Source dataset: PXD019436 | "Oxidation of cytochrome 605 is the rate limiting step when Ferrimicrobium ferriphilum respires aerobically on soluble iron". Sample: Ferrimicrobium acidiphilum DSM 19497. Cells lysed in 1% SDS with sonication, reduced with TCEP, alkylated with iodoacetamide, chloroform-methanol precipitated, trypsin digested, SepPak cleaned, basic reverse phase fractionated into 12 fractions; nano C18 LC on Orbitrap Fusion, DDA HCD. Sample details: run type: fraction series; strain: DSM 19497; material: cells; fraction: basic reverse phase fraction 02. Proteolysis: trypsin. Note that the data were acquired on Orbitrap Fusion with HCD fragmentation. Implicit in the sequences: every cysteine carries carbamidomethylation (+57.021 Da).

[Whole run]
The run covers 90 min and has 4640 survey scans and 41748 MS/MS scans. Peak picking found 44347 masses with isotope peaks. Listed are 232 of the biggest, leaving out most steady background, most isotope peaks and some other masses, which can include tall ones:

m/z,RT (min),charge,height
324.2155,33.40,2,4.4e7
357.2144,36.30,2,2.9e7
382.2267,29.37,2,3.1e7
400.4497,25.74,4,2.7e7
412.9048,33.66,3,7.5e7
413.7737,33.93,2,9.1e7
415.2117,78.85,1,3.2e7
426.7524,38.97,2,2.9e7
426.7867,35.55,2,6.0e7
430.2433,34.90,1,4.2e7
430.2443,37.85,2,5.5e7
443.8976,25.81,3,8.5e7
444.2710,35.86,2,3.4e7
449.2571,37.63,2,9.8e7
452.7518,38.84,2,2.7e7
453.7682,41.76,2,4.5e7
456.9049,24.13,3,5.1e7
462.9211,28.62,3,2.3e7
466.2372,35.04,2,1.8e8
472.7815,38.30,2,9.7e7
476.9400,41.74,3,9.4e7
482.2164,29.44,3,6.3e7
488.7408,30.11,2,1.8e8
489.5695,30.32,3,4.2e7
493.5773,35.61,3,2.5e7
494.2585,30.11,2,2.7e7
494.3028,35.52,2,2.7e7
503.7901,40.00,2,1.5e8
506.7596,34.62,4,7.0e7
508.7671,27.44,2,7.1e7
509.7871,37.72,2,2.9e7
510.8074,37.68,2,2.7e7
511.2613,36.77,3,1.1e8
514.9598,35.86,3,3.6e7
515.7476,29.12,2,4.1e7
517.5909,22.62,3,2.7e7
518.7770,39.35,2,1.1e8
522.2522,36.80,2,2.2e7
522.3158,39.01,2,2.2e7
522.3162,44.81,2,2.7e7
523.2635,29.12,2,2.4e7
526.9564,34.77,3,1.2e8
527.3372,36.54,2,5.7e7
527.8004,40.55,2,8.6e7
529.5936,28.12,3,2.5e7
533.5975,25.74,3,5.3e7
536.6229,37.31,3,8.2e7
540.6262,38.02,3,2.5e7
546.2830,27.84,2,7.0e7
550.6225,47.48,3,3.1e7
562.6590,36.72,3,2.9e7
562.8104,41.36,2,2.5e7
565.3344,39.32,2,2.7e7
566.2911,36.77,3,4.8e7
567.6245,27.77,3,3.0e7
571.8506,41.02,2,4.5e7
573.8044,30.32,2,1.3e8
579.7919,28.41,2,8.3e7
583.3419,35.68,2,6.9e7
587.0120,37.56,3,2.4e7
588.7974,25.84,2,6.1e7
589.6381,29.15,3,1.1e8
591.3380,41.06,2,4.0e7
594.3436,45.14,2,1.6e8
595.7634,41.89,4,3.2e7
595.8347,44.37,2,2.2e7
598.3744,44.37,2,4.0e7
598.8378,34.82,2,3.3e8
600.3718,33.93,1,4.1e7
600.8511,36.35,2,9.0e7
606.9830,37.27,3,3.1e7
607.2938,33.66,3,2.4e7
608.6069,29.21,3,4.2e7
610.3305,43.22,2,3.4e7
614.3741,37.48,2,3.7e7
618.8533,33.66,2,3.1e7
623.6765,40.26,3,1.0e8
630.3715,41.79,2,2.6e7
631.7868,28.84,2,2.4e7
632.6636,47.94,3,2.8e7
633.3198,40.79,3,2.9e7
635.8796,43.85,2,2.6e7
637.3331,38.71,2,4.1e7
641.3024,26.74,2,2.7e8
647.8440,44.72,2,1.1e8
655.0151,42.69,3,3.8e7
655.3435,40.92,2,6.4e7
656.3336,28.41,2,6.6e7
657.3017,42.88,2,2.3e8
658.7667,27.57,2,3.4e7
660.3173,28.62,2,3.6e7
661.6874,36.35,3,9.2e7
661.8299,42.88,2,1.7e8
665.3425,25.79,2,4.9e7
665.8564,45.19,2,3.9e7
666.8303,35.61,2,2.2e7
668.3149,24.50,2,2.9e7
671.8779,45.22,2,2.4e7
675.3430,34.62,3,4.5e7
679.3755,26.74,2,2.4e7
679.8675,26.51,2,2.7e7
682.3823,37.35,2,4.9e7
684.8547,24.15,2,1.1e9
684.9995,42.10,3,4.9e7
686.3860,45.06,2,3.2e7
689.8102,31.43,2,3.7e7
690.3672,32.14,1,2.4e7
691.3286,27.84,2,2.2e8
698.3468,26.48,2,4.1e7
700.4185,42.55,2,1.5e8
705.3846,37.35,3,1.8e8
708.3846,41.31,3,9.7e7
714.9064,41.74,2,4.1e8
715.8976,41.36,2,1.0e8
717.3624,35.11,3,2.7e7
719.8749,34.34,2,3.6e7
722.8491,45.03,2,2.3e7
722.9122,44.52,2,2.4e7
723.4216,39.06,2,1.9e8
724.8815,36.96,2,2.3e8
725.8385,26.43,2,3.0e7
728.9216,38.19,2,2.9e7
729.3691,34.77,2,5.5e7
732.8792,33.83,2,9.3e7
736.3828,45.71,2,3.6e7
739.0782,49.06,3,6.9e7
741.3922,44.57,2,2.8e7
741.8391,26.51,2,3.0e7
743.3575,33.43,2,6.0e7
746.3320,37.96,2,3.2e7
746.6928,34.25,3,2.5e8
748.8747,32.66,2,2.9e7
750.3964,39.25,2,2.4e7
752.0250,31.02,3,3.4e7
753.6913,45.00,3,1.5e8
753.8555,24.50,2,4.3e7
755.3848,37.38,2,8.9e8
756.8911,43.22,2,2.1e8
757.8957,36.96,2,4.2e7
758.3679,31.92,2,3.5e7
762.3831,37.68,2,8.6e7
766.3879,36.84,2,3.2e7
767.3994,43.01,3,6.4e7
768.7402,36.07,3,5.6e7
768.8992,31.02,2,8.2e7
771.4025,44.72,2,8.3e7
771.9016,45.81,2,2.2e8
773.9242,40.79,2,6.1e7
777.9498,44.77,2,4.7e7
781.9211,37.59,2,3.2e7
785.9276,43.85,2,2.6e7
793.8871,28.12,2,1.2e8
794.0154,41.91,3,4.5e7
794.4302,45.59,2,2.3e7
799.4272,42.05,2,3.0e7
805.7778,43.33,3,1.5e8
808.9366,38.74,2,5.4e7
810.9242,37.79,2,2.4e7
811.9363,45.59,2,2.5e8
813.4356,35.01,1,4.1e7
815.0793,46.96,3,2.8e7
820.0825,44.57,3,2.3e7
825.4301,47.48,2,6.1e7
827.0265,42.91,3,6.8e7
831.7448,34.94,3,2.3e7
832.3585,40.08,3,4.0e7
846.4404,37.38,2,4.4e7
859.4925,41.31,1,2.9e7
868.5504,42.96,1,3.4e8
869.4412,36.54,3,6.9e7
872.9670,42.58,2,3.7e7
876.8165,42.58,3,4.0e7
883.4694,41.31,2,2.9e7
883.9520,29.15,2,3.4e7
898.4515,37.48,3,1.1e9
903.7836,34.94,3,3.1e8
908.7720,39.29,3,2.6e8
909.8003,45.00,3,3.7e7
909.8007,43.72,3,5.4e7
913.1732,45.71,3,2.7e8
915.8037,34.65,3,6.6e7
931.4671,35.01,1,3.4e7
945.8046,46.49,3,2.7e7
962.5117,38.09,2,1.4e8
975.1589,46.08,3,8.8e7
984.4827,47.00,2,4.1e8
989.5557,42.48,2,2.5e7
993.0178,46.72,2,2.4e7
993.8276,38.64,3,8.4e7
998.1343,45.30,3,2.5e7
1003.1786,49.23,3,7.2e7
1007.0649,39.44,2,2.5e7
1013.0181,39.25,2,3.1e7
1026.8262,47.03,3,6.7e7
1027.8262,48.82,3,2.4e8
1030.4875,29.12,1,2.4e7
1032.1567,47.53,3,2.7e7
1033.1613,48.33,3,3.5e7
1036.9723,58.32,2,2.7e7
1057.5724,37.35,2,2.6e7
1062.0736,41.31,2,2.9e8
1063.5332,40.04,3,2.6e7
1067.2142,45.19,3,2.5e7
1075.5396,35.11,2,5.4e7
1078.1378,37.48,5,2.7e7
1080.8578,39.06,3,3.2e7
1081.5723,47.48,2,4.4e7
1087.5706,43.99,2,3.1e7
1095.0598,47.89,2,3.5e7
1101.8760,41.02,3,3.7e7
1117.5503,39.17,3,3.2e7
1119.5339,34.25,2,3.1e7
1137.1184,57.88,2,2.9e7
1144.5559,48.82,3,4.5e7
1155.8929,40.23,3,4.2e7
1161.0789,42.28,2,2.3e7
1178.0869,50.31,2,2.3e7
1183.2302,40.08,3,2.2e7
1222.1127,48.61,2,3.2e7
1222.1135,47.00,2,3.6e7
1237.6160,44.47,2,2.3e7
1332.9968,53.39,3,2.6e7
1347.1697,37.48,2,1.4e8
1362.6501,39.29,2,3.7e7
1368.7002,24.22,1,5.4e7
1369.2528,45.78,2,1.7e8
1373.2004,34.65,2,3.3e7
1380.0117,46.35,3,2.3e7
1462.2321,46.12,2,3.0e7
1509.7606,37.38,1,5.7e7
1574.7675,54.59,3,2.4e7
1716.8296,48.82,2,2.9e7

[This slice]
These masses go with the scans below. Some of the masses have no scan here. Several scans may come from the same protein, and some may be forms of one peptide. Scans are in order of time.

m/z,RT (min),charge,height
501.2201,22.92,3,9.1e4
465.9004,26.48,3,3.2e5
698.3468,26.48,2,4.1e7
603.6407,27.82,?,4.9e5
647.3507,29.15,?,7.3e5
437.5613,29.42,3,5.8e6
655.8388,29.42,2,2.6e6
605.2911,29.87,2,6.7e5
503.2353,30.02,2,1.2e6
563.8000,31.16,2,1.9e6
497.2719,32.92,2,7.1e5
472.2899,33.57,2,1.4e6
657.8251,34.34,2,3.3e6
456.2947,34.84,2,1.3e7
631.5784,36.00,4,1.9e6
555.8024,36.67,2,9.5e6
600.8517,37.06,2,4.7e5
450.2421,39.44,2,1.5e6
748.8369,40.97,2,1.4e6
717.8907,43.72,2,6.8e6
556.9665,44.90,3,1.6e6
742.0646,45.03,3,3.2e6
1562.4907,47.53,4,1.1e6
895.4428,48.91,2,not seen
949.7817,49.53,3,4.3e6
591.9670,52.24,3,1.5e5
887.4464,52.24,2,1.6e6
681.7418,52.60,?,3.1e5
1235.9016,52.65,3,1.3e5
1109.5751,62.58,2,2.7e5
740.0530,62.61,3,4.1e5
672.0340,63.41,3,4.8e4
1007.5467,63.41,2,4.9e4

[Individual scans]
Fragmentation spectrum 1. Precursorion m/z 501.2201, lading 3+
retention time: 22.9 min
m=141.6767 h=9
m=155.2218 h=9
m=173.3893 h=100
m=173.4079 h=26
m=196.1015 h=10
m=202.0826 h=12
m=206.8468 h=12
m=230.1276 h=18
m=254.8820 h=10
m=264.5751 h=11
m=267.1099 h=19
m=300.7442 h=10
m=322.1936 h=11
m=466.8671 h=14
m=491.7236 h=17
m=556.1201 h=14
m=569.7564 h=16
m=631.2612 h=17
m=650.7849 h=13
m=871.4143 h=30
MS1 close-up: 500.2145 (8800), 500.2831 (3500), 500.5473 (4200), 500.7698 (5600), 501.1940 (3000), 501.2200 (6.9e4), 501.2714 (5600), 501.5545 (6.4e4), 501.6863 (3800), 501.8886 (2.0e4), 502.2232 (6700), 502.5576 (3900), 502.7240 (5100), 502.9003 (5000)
Ion assignments: y2 322.1936; y3++ 230.1276; y7 871.4143; y10++ 650.7849; b2 202.0826; y8-H2O++ 491.7236
ID: SNYHEPEADHFR
Probability correct: 0.90

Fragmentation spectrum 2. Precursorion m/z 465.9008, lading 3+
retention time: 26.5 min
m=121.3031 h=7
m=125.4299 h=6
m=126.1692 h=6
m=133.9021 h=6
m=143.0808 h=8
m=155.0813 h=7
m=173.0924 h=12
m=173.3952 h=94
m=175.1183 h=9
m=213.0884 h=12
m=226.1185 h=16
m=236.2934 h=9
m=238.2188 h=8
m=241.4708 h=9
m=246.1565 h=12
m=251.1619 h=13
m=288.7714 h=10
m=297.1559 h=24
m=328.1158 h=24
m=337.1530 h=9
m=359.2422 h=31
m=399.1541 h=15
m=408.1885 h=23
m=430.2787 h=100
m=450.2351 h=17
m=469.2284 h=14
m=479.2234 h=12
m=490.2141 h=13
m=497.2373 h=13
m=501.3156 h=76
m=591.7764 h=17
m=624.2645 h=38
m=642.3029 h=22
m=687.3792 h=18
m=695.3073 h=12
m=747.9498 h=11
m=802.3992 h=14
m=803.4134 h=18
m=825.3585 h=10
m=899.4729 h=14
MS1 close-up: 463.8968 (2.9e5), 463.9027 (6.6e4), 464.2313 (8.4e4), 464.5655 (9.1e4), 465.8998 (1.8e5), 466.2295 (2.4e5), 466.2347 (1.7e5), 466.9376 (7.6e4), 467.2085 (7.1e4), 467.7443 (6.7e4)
Ion assignments: y1 175.1183; y2 246.1565; y3 359.2422; y4 430.2787; y5 501.3156; y5++ 251.1619; y7 687.3792; y8 802.3992; y9 899.4729; y9++ 450.2351; b6 497.2373; b4-H2O 337.1530; b5-H2O 408.1885; b6-H2O 479.2234; a2 173.0924; int(AA) 143.0808; int(PG) 155.0813; int(PD) 213.0884; int(APG) 226.1185; int(APGA) 297.1559; int(PDD) 328.1158; int(APDD) 399.1541
ID: EAPGAAPDDAAAIAR
Probability correct: 0.99

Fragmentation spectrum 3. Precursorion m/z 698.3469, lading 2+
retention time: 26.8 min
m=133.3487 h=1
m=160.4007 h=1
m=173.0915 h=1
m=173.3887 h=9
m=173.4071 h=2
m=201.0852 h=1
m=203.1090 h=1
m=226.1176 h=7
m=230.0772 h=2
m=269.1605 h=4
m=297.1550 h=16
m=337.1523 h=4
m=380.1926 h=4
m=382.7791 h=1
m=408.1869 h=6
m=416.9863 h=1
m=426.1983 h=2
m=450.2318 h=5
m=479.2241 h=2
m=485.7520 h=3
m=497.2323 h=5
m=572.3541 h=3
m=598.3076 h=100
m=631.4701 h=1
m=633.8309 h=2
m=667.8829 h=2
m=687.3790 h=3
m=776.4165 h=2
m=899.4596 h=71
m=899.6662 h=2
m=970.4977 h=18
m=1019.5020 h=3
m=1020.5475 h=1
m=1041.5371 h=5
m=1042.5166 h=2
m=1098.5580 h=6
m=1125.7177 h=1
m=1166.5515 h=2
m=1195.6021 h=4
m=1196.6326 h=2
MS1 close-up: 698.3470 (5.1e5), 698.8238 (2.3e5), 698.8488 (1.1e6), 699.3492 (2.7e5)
The same neutral mass as scan 2, in a different charge state and at about the same time. Shared peaks include that scan's b6, y7, y9 and y9++.
Ion assignments: y6 572.3541; y7 687.3790; y9 899.4596; y9++ 450.2318; y10 970.4977; y10++ 485.7520; y11 1041.5371; y12 1098.5580; y13 1195.6021; y13++ 598.3076; y14++ 633.8309; b2 201.0852; b5 426.1983; b6 497.2323; b4-H2O 337.1523; b5-H2O 408.1869; b6-H2O 479.2241; a2 173.0915; int(APG) 226.1176; int(APGA) 297.1550
ID: EAPGAAPDDAAAIAR
Probability correct: 0.99

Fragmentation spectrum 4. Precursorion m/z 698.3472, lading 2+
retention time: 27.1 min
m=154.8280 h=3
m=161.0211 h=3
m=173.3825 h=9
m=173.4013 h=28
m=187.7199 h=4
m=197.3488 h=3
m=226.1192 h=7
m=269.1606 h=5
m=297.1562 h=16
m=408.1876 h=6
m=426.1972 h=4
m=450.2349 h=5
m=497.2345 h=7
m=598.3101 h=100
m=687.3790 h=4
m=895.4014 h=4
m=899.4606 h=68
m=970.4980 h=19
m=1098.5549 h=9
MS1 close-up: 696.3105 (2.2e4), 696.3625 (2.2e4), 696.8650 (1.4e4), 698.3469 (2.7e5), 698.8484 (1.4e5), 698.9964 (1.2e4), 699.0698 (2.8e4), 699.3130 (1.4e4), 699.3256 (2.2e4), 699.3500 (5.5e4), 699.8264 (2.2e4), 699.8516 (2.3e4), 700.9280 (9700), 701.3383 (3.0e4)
The same precursor as scan 3 and at about the same time. Shared peaks include scan 3's b5, b6, y7, y9, y9++, y10, y12 and y13++.
Ion assignments: y7 687.3790; y9 899.4606; y9++ 450.2349; y10 970.4980; y12 1098.5549; y13++ 598.3101; b5 426.1972; b6 497.2345; b5-H2O 408.1876; int(APG) 226.1192; int(APGA) 297.1562
ID: EAPGAAPDDAAAIAR
Probability correct: 0.90

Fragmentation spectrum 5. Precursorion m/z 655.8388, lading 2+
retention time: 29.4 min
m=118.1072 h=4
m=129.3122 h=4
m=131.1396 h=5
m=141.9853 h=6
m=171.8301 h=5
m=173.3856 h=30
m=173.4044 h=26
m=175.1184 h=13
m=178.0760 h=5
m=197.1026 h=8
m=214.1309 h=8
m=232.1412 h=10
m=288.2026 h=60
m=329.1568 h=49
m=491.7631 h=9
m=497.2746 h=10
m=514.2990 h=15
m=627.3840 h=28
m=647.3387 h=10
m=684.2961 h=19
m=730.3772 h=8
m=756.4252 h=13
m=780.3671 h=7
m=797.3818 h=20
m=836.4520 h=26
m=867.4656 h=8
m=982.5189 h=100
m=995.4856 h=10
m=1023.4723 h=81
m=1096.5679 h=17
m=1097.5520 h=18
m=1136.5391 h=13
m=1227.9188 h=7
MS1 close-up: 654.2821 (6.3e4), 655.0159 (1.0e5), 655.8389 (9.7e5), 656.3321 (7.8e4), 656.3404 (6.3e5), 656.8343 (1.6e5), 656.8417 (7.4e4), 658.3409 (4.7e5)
Ion assignments: y1 175.1184; y2 288.2026; y4 514.2990; y5 627.3840; y6 756.4252; y8 982.5189; y8++ 491.7631; y9 1097.5520; b2 214.1309; b3 329.1568; b6 684.2961; b7 797.3818; b9 1023.4723; y4-NH3 497.2746; y7-H2O 867.4656; b2-NH3 197.1026; a9 995.4856
ID: GRDPEELPELR
Probability correct: 0.99

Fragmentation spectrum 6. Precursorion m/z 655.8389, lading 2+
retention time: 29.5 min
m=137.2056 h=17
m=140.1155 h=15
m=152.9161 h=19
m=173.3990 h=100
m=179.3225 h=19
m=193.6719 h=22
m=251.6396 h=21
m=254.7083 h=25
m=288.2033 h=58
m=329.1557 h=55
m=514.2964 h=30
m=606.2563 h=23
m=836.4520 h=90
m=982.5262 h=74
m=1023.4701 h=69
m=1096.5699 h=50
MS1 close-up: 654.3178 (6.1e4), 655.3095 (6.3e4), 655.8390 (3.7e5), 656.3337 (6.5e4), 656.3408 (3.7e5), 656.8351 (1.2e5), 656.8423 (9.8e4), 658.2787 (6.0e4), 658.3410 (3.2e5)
The same precursor as scan 5 and at about the same time. Shared peaks include that scan's b3, b9, y2, y4 and y8.
Ion assignments: y2 288.2033; y4 514.2964; y8 982.5262; b3 329.1557; b9 1023.4701
ID: GRDPEELPELR
Probability correct: 0.90

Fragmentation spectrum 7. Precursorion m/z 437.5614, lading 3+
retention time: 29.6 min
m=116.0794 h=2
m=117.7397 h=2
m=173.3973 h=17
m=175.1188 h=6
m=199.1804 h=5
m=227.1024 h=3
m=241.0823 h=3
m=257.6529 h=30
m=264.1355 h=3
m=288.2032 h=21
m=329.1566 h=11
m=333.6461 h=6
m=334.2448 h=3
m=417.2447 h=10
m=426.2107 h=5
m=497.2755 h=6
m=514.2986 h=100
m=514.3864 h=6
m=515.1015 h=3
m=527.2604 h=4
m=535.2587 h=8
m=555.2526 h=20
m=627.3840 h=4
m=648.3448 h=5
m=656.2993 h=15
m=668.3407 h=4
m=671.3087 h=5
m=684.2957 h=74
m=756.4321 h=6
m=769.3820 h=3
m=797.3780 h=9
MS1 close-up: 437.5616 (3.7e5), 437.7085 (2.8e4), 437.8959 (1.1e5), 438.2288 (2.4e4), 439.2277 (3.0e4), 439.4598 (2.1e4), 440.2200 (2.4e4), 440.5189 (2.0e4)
Same neutral mass as scan 5, at another charge and at about the same time. Shared peaks include scan 5's b3, b6, b7, y1, y2, y4, y5 and y6.
Ion assignments: y1 175.1188; y2 288.2032; y3 417.2447; y4 514.2986; y4++ 257.6529; y5 627.3840; y6 756.4321; b3 329.1566; b4 426.2107; b5 555.2526; b6 684.2957; b7 797.3780; y4-NH3 497.2755; b6-H2O++ 333.6461; a5 527.2604; a6 656.2993; a7 769.3820; int(PE) 227.1024
ID: GRDPEELPELR
Probability correct: 0.99

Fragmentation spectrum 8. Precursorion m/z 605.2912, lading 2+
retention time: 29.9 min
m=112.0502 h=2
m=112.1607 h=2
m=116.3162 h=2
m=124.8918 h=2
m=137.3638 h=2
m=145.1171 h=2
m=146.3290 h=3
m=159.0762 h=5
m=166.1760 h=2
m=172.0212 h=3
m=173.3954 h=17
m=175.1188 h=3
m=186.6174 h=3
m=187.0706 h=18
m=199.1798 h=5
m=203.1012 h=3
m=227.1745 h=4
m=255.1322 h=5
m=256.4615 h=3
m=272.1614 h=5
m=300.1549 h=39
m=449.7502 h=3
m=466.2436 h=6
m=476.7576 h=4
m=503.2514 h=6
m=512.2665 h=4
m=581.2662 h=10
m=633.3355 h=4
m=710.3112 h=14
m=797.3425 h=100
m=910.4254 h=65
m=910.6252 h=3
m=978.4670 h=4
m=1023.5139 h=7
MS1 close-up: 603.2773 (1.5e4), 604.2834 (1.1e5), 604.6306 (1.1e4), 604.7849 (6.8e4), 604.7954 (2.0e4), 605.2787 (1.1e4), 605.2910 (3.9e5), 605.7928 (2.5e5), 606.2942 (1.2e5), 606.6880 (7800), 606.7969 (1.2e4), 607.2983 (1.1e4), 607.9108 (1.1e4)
Ion assignments: y1 175.1188; y3 466.2436; y4 581.2662; y5 710.3112; y6 797.3425; y7 910.4254; y8 1023.5139; b2 187.0706; b3 300.1549; y8-H2O++ 503.2514; a2 159.0762; a3 272.1614; int(LL-CO) 199.1798; int(LL) 227.1745
ID: DALLSEDYQR
Probability correct: 0.99

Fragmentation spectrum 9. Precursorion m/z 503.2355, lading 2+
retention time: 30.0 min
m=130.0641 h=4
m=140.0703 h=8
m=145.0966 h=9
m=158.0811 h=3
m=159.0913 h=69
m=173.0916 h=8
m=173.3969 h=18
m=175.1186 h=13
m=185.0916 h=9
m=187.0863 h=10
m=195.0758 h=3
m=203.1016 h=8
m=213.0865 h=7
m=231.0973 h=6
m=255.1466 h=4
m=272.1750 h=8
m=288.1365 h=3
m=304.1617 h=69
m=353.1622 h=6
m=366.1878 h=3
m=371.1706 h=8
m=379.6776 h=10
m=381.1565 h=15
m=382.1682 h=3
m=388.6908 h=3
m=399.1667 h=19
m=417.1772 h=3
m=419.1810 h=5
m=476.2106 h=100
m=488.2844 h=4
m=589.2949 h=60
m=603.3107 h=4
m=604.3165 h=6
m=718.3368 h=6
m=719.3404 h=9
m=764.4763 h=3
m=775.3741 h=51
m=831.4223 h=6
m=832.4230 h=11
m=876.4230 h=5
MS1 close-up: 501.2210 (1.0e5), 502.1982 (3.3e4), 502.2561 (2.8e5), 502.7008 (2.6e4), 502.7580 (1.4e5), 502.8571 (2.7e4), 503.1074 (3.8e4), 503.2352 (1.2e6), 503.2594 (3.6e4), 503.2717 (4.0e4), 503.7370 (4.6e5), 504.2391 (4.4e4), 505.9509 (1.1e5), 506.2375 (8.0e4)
Ion assignments: y1 175.1186; y2 304.1617; y4 476.2106; y5 589.2949; y6 775.3741; y7 876.4230; b2 231.0973; b3 417.1772; y6-NH3++ 379.6776; b2-H2O 213.0865; b3-H2O 399.1667; a2 203.1016; int(TW) 288.1365; immonium W 159.0913
ID: ETWLGDER
Probability correct: 0.99

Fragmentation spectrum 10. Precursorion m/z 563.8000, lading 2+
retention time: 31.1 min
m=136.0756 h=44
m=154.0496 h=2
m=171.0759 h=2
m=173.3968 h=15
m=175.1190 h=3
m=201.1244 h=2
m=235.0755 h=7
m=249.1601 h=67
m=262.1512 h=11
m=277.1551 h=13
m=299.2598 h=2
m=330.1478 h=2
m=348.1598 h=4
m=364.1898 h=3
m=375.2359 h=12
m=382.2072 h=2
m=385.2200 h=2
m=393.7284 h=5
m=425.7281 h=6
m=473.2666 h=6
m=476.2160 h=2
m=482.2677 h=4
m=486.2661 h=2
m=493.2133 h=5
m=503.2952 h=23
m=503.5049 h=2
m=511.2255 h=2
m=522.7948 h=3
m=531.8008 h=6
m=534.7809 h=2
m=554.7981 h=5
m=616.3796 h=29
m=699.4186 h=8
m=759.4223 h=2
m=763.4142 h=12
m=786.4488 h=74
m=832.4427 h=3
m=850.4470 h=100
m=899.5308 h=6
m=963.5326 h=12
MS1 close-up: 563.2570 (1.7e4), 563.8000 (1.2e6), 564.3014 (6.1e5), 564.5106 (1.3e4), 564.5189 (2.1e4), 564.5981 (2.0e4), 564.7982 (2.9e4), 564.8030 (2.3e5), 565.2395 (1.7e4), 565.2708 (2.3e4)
Ion assignments: y1 175.1190; y2 262.1512; y3 375.2359; y4 503.2952; y5 616.3796; y6 763.4142; y6++ 382.2072; y7 850.4470; y7++ 425.7281; y8 963.5326; y8++ 482.2677; b2 277.1551; b3 364.1898; b4 511.2255; y4-NH3 486.2661; y6-CH4SO 699.4186; y7-CH4SO 786.4488; y7-H2O 832.4427; y7-CH4SO++ 393.7284; y8-CH4SO 899.5308; y8-H2O++ 473.2666; b4-H2O 493.2133; a2 249.1601; p-CH4SO++ 531.8008; p-H2O++ 554.7981; int(LS) 201.1244; int(SM(+15.99)) 235.0755; int(LSM(+15.99)-H2O) 330.1478; int(LSM(+15.99)) 348.1598; int(SM(+15.99)IQ) 476.2160; immonium Y 136.0756
ID: YLSM(+15.99)IQISR
Probability correct: 0.99

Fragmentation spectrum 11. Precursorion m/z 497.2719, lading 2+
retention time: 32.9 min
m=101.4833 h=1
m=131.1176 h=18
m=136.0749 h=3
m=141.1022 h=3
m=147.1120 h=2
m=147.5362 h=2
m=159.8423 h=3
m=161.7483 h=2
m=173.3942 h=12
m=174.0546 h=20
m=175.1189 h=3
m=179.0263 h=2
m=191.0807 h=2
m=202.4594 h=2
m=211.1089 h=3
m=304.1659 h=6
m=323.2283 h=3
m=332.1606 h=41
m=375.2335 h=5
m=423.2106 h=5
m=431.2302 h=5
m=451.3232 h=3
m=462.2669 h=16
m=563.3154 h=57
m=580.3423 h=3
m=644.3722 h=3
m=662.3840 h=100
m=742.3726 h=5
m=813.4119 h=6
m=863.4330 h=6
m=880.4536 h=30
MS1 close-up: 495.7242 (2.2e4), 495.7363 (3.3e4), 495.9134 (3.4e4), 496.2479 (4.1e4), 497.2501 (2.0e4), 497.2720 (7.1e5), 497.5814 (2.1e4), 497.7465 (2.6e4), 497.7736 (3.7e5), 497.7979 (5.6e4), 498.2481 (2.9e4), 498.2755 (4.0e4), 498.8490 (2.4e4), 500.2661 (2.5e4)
Ion assignments: y1 175.1189; y3 375.2335; y4 462.2669; y5 563.3154; y6 662.3840; y7 880.4536; b2 332.1606; b3 431.2302; y6-H2O 644.3722; y7-NH3 863.4330; a2 304.1659
ID: LW(+31.99)VTSSLR
Probability correct: 0.90

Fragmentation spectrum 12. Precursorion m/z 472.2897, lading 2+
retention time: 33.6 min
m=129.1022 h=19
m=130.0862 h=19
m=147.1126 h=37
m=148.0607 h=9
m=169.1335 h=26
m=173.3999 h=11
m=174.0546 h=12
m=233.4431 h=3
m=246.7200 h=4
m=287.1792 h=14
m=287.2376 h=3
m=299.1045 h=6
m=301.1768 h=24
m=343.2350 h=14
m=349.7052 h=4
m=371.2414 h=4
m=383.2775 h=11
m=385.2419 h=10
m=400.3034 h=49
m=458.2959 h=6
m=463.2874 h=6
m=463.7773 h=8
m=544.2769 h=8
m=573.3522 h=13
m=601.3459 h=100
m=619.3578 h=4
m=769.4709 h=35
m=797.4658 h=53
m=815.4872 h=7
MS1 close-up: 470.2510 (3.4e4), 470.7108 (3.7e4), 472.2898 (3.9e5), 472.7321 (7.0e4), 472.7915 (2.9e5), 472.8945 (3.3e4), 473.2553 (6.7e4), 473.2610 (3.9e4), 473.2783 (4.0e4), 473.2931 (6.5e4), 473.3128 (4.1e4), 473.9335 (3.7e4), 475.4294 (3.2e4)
Ion assignments: y1 147.1126; y3 343.2350; b3 383.2775; b4 601.3459; b4++ 301.1768; b5++ 349.7052; b6 797.4658; y1-H2O 129.1022; y1-NH3 130.0862; y4-NH3 544.2769; a4 573.3522; a6 769.4709; p-H2O++ 463.2874; p-NH3++ 463.7773
ID: RLLW(+31.99)PVK
Probability correct: 0.90

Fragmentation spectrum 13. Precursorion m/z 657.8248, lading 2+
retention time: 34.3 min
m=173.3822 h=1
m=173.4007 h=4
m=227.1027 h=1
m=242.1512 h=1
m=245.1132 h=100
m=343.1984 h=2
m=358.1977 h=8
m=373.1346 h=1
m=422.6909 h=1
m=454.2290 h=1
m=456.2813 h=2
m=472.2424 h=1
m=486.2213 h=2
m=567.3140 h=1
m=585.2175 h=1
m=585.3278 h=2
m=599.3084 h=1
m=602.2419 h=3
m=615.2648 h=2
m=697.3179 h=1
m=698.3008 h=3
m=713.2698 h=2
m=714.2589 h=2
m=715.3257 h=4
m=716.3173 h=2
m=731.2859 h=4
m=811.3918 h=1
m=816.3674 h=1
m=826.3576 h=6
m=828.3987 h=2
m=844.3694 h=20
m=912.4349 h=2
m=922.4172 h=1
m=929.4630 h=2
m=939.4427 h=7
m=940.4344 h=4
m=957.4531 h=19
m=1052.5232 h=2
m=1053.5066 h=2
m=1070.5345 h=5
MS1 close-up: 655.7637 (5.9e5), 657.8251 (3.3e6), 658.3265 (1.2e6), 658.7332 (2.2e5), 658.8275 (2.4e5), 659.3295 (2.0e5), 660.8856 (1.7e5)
Ion assignments: y2 245.1132; y3 358.1977; b4 486.2213; b5 615.2648; b6 716.3173; b8 844.3694; b9 957.4531; b10 1070.5345; y2-H2O 227.1027; b6-H2O 698.3008; b8-H2O 826.3576; b9-H2O 939.4427; b9-NH3 940.4344; b10-H2O 1052.5232; b10-NH3 1053.5066; a9 929.4630; int(GAI) 242.1512; int(TGAI) 343.1984; int(EDQ) 373.1346
ID: IEDQETGAILPE
Probability correct: 0.99

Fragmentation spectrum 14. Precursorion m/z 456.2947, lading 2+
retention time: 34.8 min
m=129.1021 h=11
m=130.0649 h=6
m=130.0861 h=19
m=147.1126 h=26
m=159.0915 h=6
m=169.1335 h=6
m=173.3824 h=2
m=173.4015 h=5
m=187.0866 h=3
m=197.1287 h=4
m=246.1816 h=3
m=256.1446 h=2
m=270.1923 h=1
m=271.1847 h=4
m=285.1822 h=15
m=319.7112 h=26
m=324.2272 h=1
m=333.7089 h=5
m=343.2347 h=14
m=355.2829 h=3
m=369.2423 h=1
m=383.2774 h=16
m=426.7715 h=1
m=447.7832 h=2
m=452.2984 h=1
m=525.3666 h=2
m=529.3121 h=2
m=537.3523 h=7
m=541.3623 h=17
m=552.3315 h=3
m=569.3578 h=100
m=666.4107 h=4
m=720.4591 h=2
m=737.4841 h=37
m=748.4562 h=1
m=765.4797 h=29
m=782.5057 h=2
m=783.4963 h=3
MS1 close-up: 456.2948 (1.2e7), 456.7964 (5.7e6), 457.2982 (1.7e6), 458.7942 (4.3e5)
Compared with scan 12, this peptide measures about 31.99 Da lighter. Shared peaks include scan 12's b3, y1 and y3. Shifted by that mass, divided by the ion's charge: that scan's b4 to 569.3578, b4++ to 285.1822, b5++ to 333.7089, b6 to 765.4797.
Ion assignments: y1 147.1126; y2 246.1816; y3 343.2347; y4 529.3121; b2 270.1923; b3 383.2774; b4 569.3578; b4++ 285.1822; b5 666.4107; b5++ 333.7089; b6 765.4797; y1-H2O 129.1021; y1-NH3 130.0861; b4-NH3 552.3315; b6-NH3 748.4562; a3 355.2829; a4 541.3623; a6 737.4841; p-NH3++ 447.7832; int(PV-CO) 169.1335; int(PV) 197.1287; immonium W 159.0915
ID: RLLWPVK
Probability correct: 0.99

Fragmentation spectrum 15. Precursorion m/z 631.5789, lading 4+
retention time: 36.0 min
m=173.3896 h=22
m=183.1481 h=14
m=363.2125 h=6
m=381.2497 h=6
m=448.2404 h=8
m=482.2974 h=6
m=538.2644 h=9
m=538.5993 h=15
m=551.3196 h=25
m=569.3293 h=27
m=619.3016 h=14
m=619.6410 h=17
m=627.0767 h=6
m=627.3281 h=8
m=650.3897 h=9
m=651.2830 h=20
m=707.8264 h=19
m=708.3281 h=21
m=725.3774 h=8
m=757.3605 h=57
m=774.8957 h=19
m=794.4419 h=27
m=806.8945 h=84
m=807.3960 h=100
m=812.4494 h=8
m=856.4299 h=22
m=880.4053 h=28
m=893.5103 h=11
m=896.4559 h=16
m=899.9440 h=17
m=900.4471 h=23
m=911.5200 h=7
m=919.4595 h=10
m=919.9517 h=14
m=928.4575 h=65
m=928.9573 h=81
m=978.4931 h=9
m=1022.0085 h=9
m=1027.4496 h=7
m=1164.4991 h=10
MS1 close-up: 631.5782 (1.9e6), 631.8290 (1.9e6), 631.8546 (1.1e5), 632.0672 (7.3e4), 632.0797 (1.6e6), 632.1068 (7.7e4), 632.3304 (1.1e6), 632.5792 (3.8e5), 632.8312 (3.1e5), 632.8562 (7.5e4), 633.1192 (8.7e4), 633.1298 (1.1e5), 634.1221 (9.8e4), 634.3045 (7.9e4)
Ion assignments: y4 448.2404; y8 880.4053; y9 1027.4496; y10 1164.4991; y11++ 651.2830; y12++ 707.8264; y13++ 757.3605; y14++ 806.8945; y14+++ 538.2644; y15++ 856.4299; y16++ 899.9440; y17++ 928.4575; y17+++ 619.3016; b4 381.2497; b5 482.2974; b6 569.3293; b9 812.4494; b10 911.5200; y14-CH4SO++ 774.8957; y17-CH4SO++ 896.4559; b6-H2O 551.3196; b7-H2O 650.3897; b9-H2O 794.4419; b10-H2O 893.5103; a2 183.1481; p-H2O++++ 627.0767; p-NH3++++ 627.3281; y14+++ iso1 538.5993; y17+++ iso1 619.6410; y12++ iso1 708.3281; y14++ iso1 807.3960; y16++ iso1 900.4471; y17++ iso1 928.9573
ID: PLGLTSVGSVVVIHHM(+15.99)PGYDEATK
Probability correct: 0.98

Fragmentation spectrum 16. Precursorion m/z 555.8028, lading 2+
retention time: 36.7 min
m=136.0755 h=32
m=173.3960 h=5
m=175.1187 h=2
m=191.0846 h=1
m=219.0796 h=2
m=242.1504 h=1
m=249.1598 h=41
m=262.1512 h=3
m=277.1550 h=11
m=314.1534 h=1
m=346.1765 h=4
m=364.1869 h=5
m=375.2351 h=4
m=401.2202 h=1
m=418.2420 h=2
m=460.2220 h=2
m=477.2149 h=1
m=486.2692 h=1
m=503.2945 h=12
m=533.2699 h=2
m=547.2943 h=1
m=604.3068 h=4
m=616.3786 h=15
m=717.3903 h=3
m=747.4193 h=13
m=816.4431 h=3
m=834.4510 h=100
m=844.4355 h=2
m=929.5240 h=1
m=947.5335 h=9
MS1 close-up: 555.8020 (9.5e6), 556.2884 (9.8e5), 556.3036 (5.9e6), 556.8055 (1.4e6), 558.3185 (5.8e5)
Compared with scan 10, the neutral mass is about 15.99 Da lighter. The peaks in common include scan 10's b2, b3, y1, y2, y3, y4 and y5. Moved by the same mass: scan 10's y6 to 747.4193, y7 to 834.4510, y8 to 947.5335.
Ion assignments: y1 175.1187; y2 262.1512; y3 375.2351; y4 503.2945; y5 616.3786; y6 747.4193; y7 834.4510; y8 947.5335; b2 277.1550; b3 364.1869; y4-NH3 486.2692; y7-H2O 816.4431; y8-H2O 929.5240; b3-H2O 346.1765; b4-H2O 477.2149; a2 249.1598; p-NH3++ 547.2943; int(SM-CO) 191.0846; int(SM) 219.0796; int(IQ) 242.1504; int(SMIQ) 460.2220; immonium Y 136.0755
ID: YLSMIQISR
Probability correct: 0.99
Likely co-fragmented peptide: SSLSLM(+15.99)QSVIADATAR, 3+, precursor 555.95. Ions: y4 418.2420; y5 533.2699; y6 604.3068; y7 717.3903

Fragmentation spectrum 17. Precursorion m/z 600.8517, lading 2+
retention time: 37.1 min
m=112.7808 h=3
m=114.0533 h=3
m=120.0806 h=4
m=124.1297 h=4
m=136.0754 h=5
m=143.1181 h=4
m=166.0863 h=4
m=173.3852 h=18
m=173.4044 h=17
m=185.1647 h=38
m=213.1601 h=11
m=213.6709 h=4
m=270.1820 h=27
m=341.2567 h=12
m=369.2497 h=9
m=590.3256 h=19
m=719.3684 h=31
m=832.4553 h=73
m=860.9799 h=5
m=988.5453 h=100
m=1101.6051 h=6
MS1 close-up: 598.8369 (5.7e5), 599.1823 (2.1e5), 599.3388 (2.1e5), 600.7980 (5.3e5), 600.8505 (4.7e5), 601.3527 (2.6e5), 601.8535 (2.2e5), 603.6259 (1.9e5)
Ion assignments: y5 590.3256; y6 719.3684; y7 832.4553; y9 988.5453; b2 213.1601; b3 270.1820; b4 369.2497; a2 185.1647; a4 341.2567
ID: VIGVLESIQSR
Probability correct: 0.99

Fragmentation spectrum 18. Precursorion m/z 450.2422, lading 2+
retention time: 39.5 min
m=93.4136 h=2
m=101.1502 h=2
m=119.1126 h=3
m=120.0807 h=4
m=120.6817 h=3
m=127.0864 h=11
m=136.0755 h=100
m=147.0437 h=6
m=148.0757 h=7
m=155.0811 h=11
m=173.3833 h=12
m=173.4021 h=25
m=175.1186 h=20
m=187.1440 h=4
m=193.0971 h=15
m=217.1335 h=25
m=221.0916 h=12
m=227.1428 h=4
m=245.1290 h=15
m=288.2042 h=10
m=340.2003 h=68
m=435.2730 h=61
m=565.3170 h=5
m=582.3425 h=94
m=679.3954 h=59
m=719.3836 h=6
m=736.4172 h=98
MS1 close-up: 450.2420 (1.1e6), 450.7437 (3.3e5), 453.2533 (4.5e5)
Ion assignments: y1 175.1186; y2 288.2042; y3 435.2730; y4 582.3425; y5 679.3954; y5++ 340.2003; y6 736.4172; b2 221.0916; y4-NH3 565.3170; y6-NH3 719.3836; a2 193.0971; int(GP-CO) 127.0864; int(GP) 155.0811; int(PF-CO) 217.1335; int(PF) 245.1290; immonium F 120.0807; immonium Y 136.0755
ID: YGPFFIR
Probability correct: 0.99

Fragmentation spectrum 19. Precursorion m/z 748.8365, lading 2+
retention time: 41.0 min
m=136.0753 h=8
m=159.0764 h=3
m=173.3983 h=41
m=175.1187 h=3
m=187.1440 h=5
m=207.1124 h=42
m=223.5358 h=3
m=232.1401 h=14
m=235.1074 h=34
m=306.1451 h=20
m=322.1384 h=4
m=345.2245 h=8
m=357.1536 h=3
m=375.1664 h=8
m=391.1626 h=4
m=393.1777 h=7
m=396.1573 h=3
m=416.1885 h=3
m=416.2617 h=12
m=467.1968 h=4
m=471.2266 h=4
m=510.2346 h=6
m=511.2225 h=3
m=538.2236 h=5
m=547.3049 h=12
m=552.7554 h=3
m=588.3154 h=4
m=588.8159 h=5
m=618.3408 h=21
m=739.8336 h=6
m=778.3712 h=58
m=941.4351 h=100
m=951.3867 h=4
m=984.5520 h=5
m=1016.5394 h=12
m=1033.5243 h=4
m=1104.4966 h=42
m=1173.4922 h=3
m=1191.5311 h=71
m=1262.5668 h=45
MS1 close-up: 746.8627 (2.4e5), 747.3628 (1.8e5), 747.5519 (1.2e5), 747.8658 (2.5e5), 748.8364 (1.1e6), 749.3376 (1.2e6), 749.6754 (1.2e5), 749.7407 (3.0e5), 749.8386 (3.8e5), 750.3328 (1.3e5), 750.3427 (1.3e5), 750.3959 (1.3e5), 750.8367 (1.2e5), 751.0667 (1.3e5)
Ion assignments: y1 175.1187; y2 232.1401; y3 345.2245; y4 416.2617; y5 547.3049; y6 618.3408; y7 778.3712; y8 941.4351; y9 1104.4966; y9++ 552.7554; y10 1191.5311; y11 1262.5668; b2 235.1074; b3 306.1451; b4 393.1777; b4-H2O 375.1664; a2 207.1124; p-H2O++ 739.8336; int(AS) 159.0764; int(ASY) 322.1384; immonium Y 136.0753
ID: SFASYYCAMALGR
Probability correct: 0.99

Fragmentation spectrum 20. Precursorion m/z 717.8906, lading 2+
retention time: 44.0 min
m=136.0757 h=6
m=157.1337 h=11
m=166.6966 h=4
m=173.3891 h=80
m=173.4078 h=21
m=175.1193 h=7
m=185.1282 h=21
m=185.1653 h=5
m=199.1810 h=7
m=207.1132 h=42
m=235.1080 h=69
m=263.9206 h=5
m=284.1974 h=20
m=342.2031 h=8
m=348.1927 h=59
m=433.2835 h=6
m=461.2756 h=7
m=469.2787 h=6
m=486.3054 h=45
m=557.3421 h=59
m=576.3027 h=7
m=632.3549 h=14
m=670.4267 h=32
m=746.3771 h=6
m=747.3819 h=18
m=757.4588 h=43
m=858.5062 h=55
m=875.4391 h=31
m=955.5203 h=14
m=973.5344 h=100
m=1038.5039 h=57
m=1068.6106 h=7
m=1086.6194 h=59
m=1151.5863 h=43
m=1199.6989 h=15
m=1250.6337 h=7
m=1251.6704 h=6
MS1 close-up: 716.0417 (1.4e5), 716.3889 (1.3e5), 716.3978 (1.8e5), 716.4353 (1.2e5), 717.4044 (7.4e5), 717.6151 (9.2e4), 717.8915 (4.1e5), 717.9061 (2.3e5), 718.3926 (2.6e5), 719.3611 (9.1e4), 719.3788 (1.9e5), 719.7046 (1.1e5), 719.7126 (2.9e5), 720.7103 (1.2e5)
Ion assignments: y1 175.1193; y5 632.3549; y6 747.3819; y7 875.4391; y8 1038.5039; y9 1151.5863; y9++ 576.3027; b2 185.1282; b3 284.1974; a2 157.1337; immonium Y 136.0757
ID: ALVLYQDWIGTR
Probability correct: 0.99
Likely co-fragmented peptide: SFLLDTSIAPLTR, 2+, precursor 717.40. Ions: b2 235.1080; b3 348.1927; b4 461.2756; y4 486.3054; y5 557.3421; y6 670.4267; y7 757.4588; y8 858.5062; y9 973.5344; y10 1086.6194; y11 1199.6989

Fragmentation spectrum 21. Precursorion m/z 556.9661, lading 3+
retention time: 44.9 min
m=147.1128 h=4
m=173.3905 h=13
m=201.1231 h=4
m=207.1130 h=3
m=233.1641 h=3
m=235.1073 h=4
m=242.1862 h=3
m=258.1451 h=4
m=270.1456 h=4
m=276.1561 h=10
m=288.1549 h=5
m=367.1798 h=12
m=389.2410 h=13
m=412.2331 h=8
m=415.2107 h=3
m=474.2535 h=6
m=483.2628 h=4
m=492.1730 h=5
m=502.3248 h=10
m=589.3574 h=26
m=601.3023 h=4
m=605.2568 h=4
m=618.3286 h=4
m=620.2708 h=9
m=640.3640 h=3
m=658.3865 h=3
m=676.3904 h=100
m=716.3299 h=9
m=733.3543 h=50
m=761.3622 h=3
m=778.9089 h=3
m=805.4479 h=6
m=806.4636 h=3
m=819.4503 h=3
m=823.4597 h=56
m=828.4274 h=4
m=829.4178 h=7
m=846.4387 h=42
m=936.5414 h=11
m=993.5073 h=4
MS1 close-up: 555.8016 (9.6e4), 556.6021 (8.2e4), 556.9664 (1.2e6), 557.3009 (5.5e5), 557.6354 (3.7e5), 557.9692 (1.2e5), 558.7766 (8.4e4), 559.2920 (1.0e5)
Ion assignments: y1 147.1128; y2 276.1561; y3 389.2410; y4 502.3248; y5 589.3574; y6 676.3904; y7 823.4597; y7++ 412.2331; y8 936.5414; b2 242.1862; b5 618.3286; b6 733.3543; b6++ 367.1798; b7 846.4387; b8 993.5073; y2-H2O 258.1451; y7-H2O 805.4479; b5-NH3 601.3023; b6-NH3 716.3299; b7-H2O 828.4274; b7-NH3 829.4178; b7-NH3++ 415.2107; int(SL) 201.1231; int(FS-CO) 207.1130; int(FS) 235.1073; int(SSL-H2O) 270.1456; int(SSL) 288.1549; int(DNFD) 492.1730
ID: IKDNFDLFSSLIEK
Probability correct: 0.99

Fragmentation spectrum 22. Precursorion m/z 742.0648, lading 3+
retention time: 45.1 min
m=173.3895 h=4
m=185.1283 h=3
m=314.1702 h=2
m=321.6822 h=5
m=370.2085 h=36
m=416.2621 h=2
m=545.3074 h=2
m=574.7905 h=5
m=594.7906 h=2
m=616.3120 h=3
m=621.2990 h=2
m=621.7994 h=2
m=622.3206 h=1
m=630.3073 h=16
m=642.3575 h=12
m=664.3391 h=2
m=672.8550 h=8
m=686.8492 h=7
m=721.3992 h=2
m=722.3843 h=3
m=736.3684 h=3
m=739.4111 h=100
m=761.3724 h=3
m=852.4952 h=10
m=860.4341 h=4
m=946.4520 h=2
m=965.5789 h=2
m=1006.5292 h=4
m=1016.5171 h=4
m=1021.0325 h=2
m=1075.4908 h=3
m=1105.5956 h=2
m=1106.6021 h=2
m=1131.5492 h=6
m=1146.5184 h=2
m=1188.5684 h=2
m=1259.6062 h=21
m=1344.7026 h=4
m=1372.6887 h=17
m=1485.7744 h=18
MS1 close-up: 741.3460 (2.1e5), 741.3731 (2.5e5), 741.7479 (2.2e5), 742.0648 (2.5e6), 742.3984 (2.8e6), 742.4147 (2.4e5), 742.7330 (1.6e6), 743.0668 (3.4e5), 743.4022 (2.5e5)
Ion assignments: y4 416.2621; y5 545.3074; y6 642.3575; y6++ 321.6822; y7 739.4111; y7++ 370.2085; y8 852.4952; y9 965.5789; b2 185.1283; b3 314.1702; b7 860.4341; b9 1016.5171; b10 1131.5492; b11 1259.6062; b11++ 630.3073; b12 1372.6887; b12++ 686.8492; b13 1485.7744; y7-H2O 721.3992; y7-NH3 722.3843; b11-H2O++ 621.2990; b11-NH3++ 621.7994; a12 1344.7026
ID: LAEFYHVGVDQLLPPELAGR
Probability correct: 0.99

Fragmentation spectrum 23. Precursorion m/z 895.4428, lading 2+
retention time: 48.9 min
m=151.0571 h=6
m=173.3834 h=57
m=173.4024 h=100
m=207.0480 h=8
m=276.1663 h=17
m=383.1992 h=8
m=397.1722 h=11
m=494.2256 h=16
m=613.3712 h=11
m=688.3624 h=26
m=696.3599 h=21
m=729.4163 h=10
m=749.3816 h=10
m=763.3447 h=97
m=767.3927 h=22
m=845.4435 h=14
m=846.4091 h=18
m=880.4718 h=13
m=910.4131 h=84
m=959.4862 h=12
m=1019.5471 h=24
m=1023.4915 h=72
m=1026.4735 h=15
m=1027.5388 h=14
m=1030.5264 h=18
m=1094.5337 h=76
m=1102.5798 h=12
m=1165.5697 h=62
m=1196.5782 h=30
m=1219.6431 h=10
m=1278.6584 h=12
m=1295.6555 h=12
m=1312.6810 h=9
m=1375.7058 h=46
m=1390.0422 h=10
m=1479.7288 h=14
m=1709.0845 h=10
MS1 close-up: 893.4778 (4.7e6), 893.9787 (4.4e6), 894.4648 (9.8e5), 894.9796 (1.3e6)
Ion assignments: y2 276.1663; y7 763.3447; y8 910.4131; y9 1023.4915; y10 1094.5337; y11 1165.5697; y12 1278.6584; y13 1375.7058; y13++ 688.3624; b7 696.3599; b8 767.3927; b9 880.4718; b10 1027.5388; y8-CH4SO 846.4091; b4-H2O 397.1722; b5-H2O 494.2256; b8-H2O 749.3816; int(PLAALF) 613.3712
ID: ELGDPLAALFPM(+15.99)AGDTR
Probability correct: 0.99

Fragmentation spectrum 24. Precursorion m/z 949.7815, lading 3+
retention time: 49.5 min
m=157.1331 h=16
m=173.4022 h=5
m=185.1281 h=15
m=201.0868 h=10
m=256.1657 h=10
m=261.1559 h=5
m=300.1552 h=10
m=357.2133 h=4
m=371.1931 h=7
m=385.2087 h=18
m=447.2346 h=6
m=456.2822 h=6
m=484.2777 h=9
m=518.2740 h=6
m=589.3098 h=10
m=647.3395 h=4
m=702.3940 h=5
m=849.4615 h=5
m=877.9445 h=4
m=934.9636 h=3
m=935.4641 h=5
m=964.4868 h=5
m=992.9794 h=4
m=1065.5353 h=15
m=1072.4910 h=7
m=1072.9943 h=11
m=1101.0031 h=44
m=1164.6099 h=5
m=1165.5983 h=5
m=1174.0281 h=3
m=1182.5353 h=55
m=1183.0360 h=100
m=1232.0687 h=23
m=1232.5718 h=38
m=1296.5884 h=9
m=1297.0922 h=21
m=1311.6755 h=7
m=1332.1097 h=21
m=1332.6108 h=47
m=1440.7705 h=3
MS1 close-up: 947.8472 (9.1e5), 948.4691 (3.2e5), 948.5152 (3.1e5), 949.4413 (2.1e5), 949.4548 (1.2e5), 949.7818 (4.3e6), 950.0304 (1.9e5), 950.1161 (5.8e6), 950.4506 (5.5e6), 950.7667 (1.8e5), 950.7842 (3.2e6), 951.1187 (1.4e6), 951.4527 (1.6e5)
Ion assignments: y2 261.1559; y3 447.2346; y4 518.2740; y5 589.3098; y6 702.3940; y7 849.4615; y8 964.4868; y9 1065.5353; y10 1164.6099; y11 1311.6755; y16++ 934.9636; y18++ 1072.4910; y19++ 1101.0031; y20++ 1182.5353; y21++ 1232.0687; y22++ 1296.5884; y23++ 1332.1097; b2 185.1281; b3 256.1657; b4 385.2087; b5 484.2777; b6 647.3395; y20-NH3++ 1174.0281; a2 157.1331; a4 357.2133; a5 456.2822; int(AE) 201.0868; int(AEV) 300.1552; y16++ iso1 935.4641; y18++ iso1 1072.9943; y20++ iso1 1183.0360; y21++ iso1 1232.5718; y22++ iso1 1297.0922; y23++ iso1 1332.6108
ID: AIAEVYGCDDAQDKFVTDFIAAWNK
Probability correct: 0.99

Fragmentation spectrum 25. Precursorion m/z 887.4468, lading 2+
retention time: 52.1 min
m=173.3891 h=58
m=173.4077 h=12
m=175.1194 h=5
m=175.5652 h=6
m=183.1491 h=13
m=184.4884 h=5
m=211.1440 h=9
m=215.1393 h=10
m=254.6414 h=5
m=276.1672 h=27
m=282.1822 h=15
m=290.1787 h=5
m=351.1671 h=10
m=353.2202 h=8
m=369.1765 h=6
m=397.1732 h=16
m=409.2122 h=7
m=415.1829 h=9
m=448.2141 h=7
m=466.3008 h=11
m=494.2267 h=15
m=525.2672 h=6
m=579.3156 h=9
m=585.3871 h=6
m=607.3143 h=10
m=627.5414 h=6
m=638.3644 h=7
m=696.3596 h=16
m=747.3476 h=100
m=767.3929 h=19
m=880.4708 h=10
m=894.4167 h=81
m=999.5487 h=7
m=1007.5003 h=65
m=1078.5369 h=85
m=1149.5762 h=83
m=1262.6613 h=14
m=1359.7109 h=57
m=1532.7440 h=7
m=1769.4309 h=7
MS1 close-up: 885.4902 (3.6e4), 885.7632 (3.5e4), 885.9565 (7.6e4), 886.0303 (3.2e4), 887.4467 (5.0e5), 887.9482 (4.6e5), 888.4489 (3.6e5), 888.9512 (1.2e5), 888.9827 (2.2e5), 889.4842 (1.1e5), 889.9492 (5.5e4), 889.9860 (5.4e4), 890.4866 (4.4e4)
Relative to scan 23, this peptide measures about 15.99 Da lighter. Shared peaks include scan 23's b7, b8 and y2. Shifted by that mass: scan 23's y7 to 747.3476, y8 to 894.4167, y9 to 1007.5003, y10 to 1078.5369, y11 to 1149.5762.
Ion assignments: y1 175.1194; y2 276.1672; y4 448.2141; y7 747.3476; y8 894.4167; y9 1007.5003; y10 1078.5369; y11 1149.5762; y12 1262.6613; y13 1359.7109; b4 415.1829; b7 696.3596; b8 767.3929; b4-H2O 397.1732; b5-H2O 494.2267; b6-H2O 607.3143; a2 215.1393; int(PL-CO) 183.1491; int(PL) 211.1440; int(PLA) 282.1822; int(PLAA) 353.2202; int(PLAAL) 466.3008
ID: ELGDPLAALFPMAGDTR
Probability correct: 0.99

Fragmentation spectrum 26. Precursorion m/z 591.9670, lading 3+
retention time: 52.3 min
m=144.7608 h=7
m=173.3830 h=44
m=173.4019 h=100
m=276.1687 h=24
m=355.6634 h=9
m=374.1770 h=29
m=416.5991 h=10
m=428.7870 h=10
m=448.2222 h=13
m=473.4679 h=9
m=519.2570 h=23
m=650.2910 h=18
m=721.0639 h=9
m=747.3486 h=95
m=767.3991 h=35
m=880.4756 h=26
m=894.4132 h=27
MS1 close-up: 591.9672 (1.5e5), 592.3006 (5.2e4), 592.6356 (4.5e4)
The same neutral mass as scan 25, at another charge and at about the same time. Shared peaks include scan 25's b8, y2, y4, y7 and y8.
Ion assignments: y2 276.1687; y4 448.2222; y5 519.2570; y6 650.2910; y7 747.3486; y7++ 374.1770; y8 894.4132; b8 767.3991; b9 880.4756
ID: ELGDPLAALFPMAGDTR
Probability correct: 0.90

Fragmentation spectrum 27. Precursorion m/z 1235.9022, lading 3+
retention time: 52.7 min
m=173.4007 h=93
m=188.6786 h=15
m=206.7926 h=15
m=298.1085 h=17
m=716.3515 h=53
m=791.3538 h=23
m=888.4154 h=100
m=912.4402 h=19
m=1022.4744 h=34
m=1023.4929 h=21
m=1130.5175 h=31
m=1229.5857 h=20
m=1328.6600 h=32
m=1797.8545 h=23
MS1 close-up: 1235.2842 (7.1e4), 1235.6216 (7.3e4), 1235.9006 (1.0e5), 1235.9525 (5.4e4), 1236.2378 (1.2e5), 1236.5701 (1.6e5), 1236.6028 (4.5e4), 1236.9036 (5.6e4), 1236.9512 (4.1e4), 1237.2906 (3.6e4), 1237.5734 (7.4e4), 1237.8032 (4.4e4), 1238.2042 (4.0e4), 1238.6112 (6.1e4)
Ion assignments: y7 791.3538; y8 888.4154; y10 1130.5175; y11 1229.5857; y12 1328.6600; b9 1022.4744
ID: QSFLSGCELPFDAIVDCYGAFVVNQPPSESPM(+15.99)K
Probability correct: 0.60

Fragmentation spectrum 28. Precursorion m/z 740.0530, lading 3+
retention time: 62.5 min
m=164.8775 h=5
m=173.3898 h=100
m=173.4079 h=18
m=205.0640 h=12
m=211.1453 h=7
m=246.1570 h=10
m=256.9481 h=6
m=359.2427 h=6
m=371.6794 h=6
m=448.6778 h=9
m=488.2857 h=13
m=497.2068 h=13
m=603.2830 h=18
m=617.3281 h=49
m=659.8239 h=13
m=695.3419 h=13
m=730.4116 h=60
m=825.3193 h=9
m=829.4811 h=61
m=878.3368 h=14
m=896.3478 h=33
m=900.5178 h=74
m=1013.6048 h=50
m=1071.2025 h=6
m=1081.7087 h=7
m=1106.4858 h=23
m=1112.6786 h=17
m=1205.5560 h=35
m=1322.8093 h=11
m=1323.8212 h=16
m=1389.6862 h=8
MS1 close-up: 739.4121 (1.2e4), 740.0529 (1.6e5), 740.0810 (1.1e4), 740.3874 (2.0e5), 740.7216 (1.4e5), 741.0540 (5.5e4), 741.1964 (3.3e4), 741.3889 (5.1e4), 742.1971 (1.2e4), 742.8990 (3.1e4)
Ion assignments: y2 246.1570; y3 359.2427; y4 488.2857; y5 617.3281; y6 730.4116; y7 829.4811; y8 900.5178; y9 1013.6048; y10 1112.6786; y12 1322.8093; b2 205.0640; b8 825.3193; b9 896.3478; b11 1106.4858; b12 1205.5560; b14 1389.6862; b9-H2O 878.3368; int(PL) 211.1453; y12 iso1 1323.8212
ID: GM(+15.99)VDDGYAAPLVIAVIEELAR
Probability correct: 0.99

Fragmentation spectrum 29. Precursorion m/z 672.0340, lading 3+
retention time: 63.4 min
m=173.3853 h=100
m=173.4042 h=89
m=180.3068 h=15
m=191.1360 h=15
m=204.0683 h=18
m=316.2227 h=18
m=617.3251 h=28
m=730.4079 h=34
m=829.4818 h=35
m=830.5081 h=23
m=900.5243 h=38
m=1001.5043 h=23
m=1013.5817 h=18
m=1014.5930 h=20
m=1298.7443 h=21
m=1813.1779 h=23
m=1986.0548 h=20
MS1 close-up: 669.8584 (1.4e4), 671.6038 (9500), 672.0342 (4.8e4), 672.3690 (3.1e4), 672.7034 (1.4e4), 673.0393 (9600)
Against scan 28, the neutral mass is about 204.06 Da lighter. Shared peaks include scan 28's y5, y6, y7, y8 and y9. Moved by the same mass: scan 28's b12 to 1001.5043 (b10 here).
Ion assignments: y5 617.3251; y6 730.4079; y7 829.4818; y8 900.5243; y9 1013.5817; b10 1001.5043; y9 iso1 1014.5930
ID: VDDGYAAPLVIAVIEELAR
Probability correct: 0.90

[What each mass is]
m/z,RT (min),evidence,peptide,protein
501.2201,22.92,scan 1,SNYHEPEADHFR,VWA domain containing CoxE-like protein (A0A0D8FYG1)
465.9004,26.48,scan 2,EAPGAAPDDAAAIAR,clcD2
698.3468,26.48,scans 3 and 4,EAPGAAPDDAAAIAR,clcD2
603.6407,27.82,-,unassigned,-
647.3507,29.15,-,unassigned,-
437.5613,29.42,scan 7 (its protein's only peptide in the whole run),GRDPEELPELR,mca1 (rests on one peptide)
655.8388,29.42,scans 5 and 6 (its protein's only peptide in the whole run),GRDPEELPELR,mca1 (rests on one peptide)
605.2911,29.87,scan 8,DALLSEDYQR,VWA domain containing CoxE-like protein (A0A0D8FYG1)
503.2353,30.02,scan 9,ETWLGDER,katG
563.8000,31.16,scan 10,YLSM(+15.99)IQISR,Helix-turn-helix domain protein (A0A0D8FUR1)
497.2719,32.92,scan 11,LW(+31.99)VTSSLR,Peptidase M20 dimerisation domain-containing protein (A0A0D8FQP2)
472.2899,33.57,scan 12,RLLW(+31.99)PVK,katG
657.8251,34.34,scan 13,IEDQETGAILPE,Peptidase M20 dimerisation domain-containing protein (A0A0D8FQP2)
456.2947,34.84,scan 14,RLLWPVK,katG
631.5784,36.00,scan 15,PLGLTSVGSVVVIHHM(+15.99)PGYDEATK,clcD2
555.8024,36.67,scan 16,YLSMIQISR,Helix-turn-helix domain protein (A0A0D8FUR1)
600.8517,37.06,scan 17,VIGVLESIQSR,katG
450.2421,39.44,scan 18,YGPFFIR,katG
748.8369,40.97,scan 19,SFASYYCAMALGR,DUF262 domain-containing protein (A0A0D8FQI6)
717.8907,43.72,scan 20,ALVLYQDWIGTR,Peptidase M20 dimerisation domain-containing protein (A0A0D8FQP2)
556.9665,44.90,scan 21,IKDNFDLFSSLIEK,DUF262 domain-containing protein (A0A0D8FQI6)
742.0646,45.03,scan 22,LAEFYHVGVDQLLPPELAGR,Helix-turn-helix domain protein (A0A0D8FUR1)
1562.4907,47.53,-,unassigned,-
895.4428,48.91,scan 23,ELGDPLAALFPM(+15.99)AGDTR,Peptidase M20 dimerisation domain-containing protein (A0A0D8FQP2)
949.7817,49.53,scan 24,AIAEVYGCDDAQDKFVTDFIAAWNK,katG
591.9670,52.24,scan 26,ELGDPLAALFPMAGDTR,Peptidase M20 dimerisation domain-containing protein (A0A0D8FQP2)
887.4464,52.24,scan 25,ELGDPLAALFPMAGDTR,Peptidase M20 dimerisation domain-containing protein (A0A0D8FQP2)
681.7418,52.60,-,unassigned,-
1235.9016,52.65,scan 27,QSFLSGCELPFDAIVDCYGAFVVNQPPSESPM(+15.99)K (uncertain),"clcD2, if the peptide is right"
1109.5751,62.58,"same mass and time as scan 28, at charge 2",GM(+15.99)VDDGYAAPLVIAVIEELAR,Peptidase M20 dimerisation domain-containing protein (A0A0D8FQP2)
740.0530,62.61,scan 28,GM(+15.99)VDDGYAAPLVIAVIEELAR,Peptidase M20 dimerisation domain-containing protein (A0A0D8FQP2)
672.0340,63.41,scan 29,VDDGYAAPLVIAVIEELAR,Peptidase M20 dimerisation domain-containing protein (A0A0D8FQP2)
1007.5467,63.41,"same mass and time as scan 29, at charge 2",VDDGYAAPLVIAVIEELAR,Peptidase M20 dimerisation domain-containing protein (A0A0D8FQP2)

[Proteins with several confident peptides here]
- Scans 1 and 8: 2 peptides of VWA domain containing CoxE-like protein (FEAC_00490, A0A0D8FYG1). These scans cover residues 90-99 and 380-391 of its 445 residues.
- Scans 2, 3, 4 and 15: 2 peptides of Carboxymethylenebutenolidase (clcD2, A0A0D8FRK6). These scans cover residues 28-51 and 73-87 of its 248 residues. Scan 27 may belong here too.
- Scans 9, 12, 14, 17, 18 and 24: 5 peptides of Catalase-peroxidase (katG, A0A0D8FQQ1). These scans cover residues 87-93, 135-141, 192-199, 509-519 and 699-723 of its 733 residues.
- Scans 10, 16 and 22: 2 peptides of Helix-turn-helix domain protein (FEAC_22890, A0A0D8FUR1). These scans cover residues 61-80 and 146-154 of its 196 residues.
- Scans 11, 13, 20, 23, 25, 26, 28 and 29: 6 peptides of Peptidase M20 dimerisation domain-containing protein (FEAC_27960, A0A0D8FQP2). These scans cover residues 46-57, 126-146, 199-206, 245-256 and 276-292 of its 468 residues.
- Scans 19 and 21: 2 peptides of DUF262 domain-containing protein (FEAC_28740, A0A0D8FQI6). These scans cover residues 156-169 and 302-314 of its 709 residues.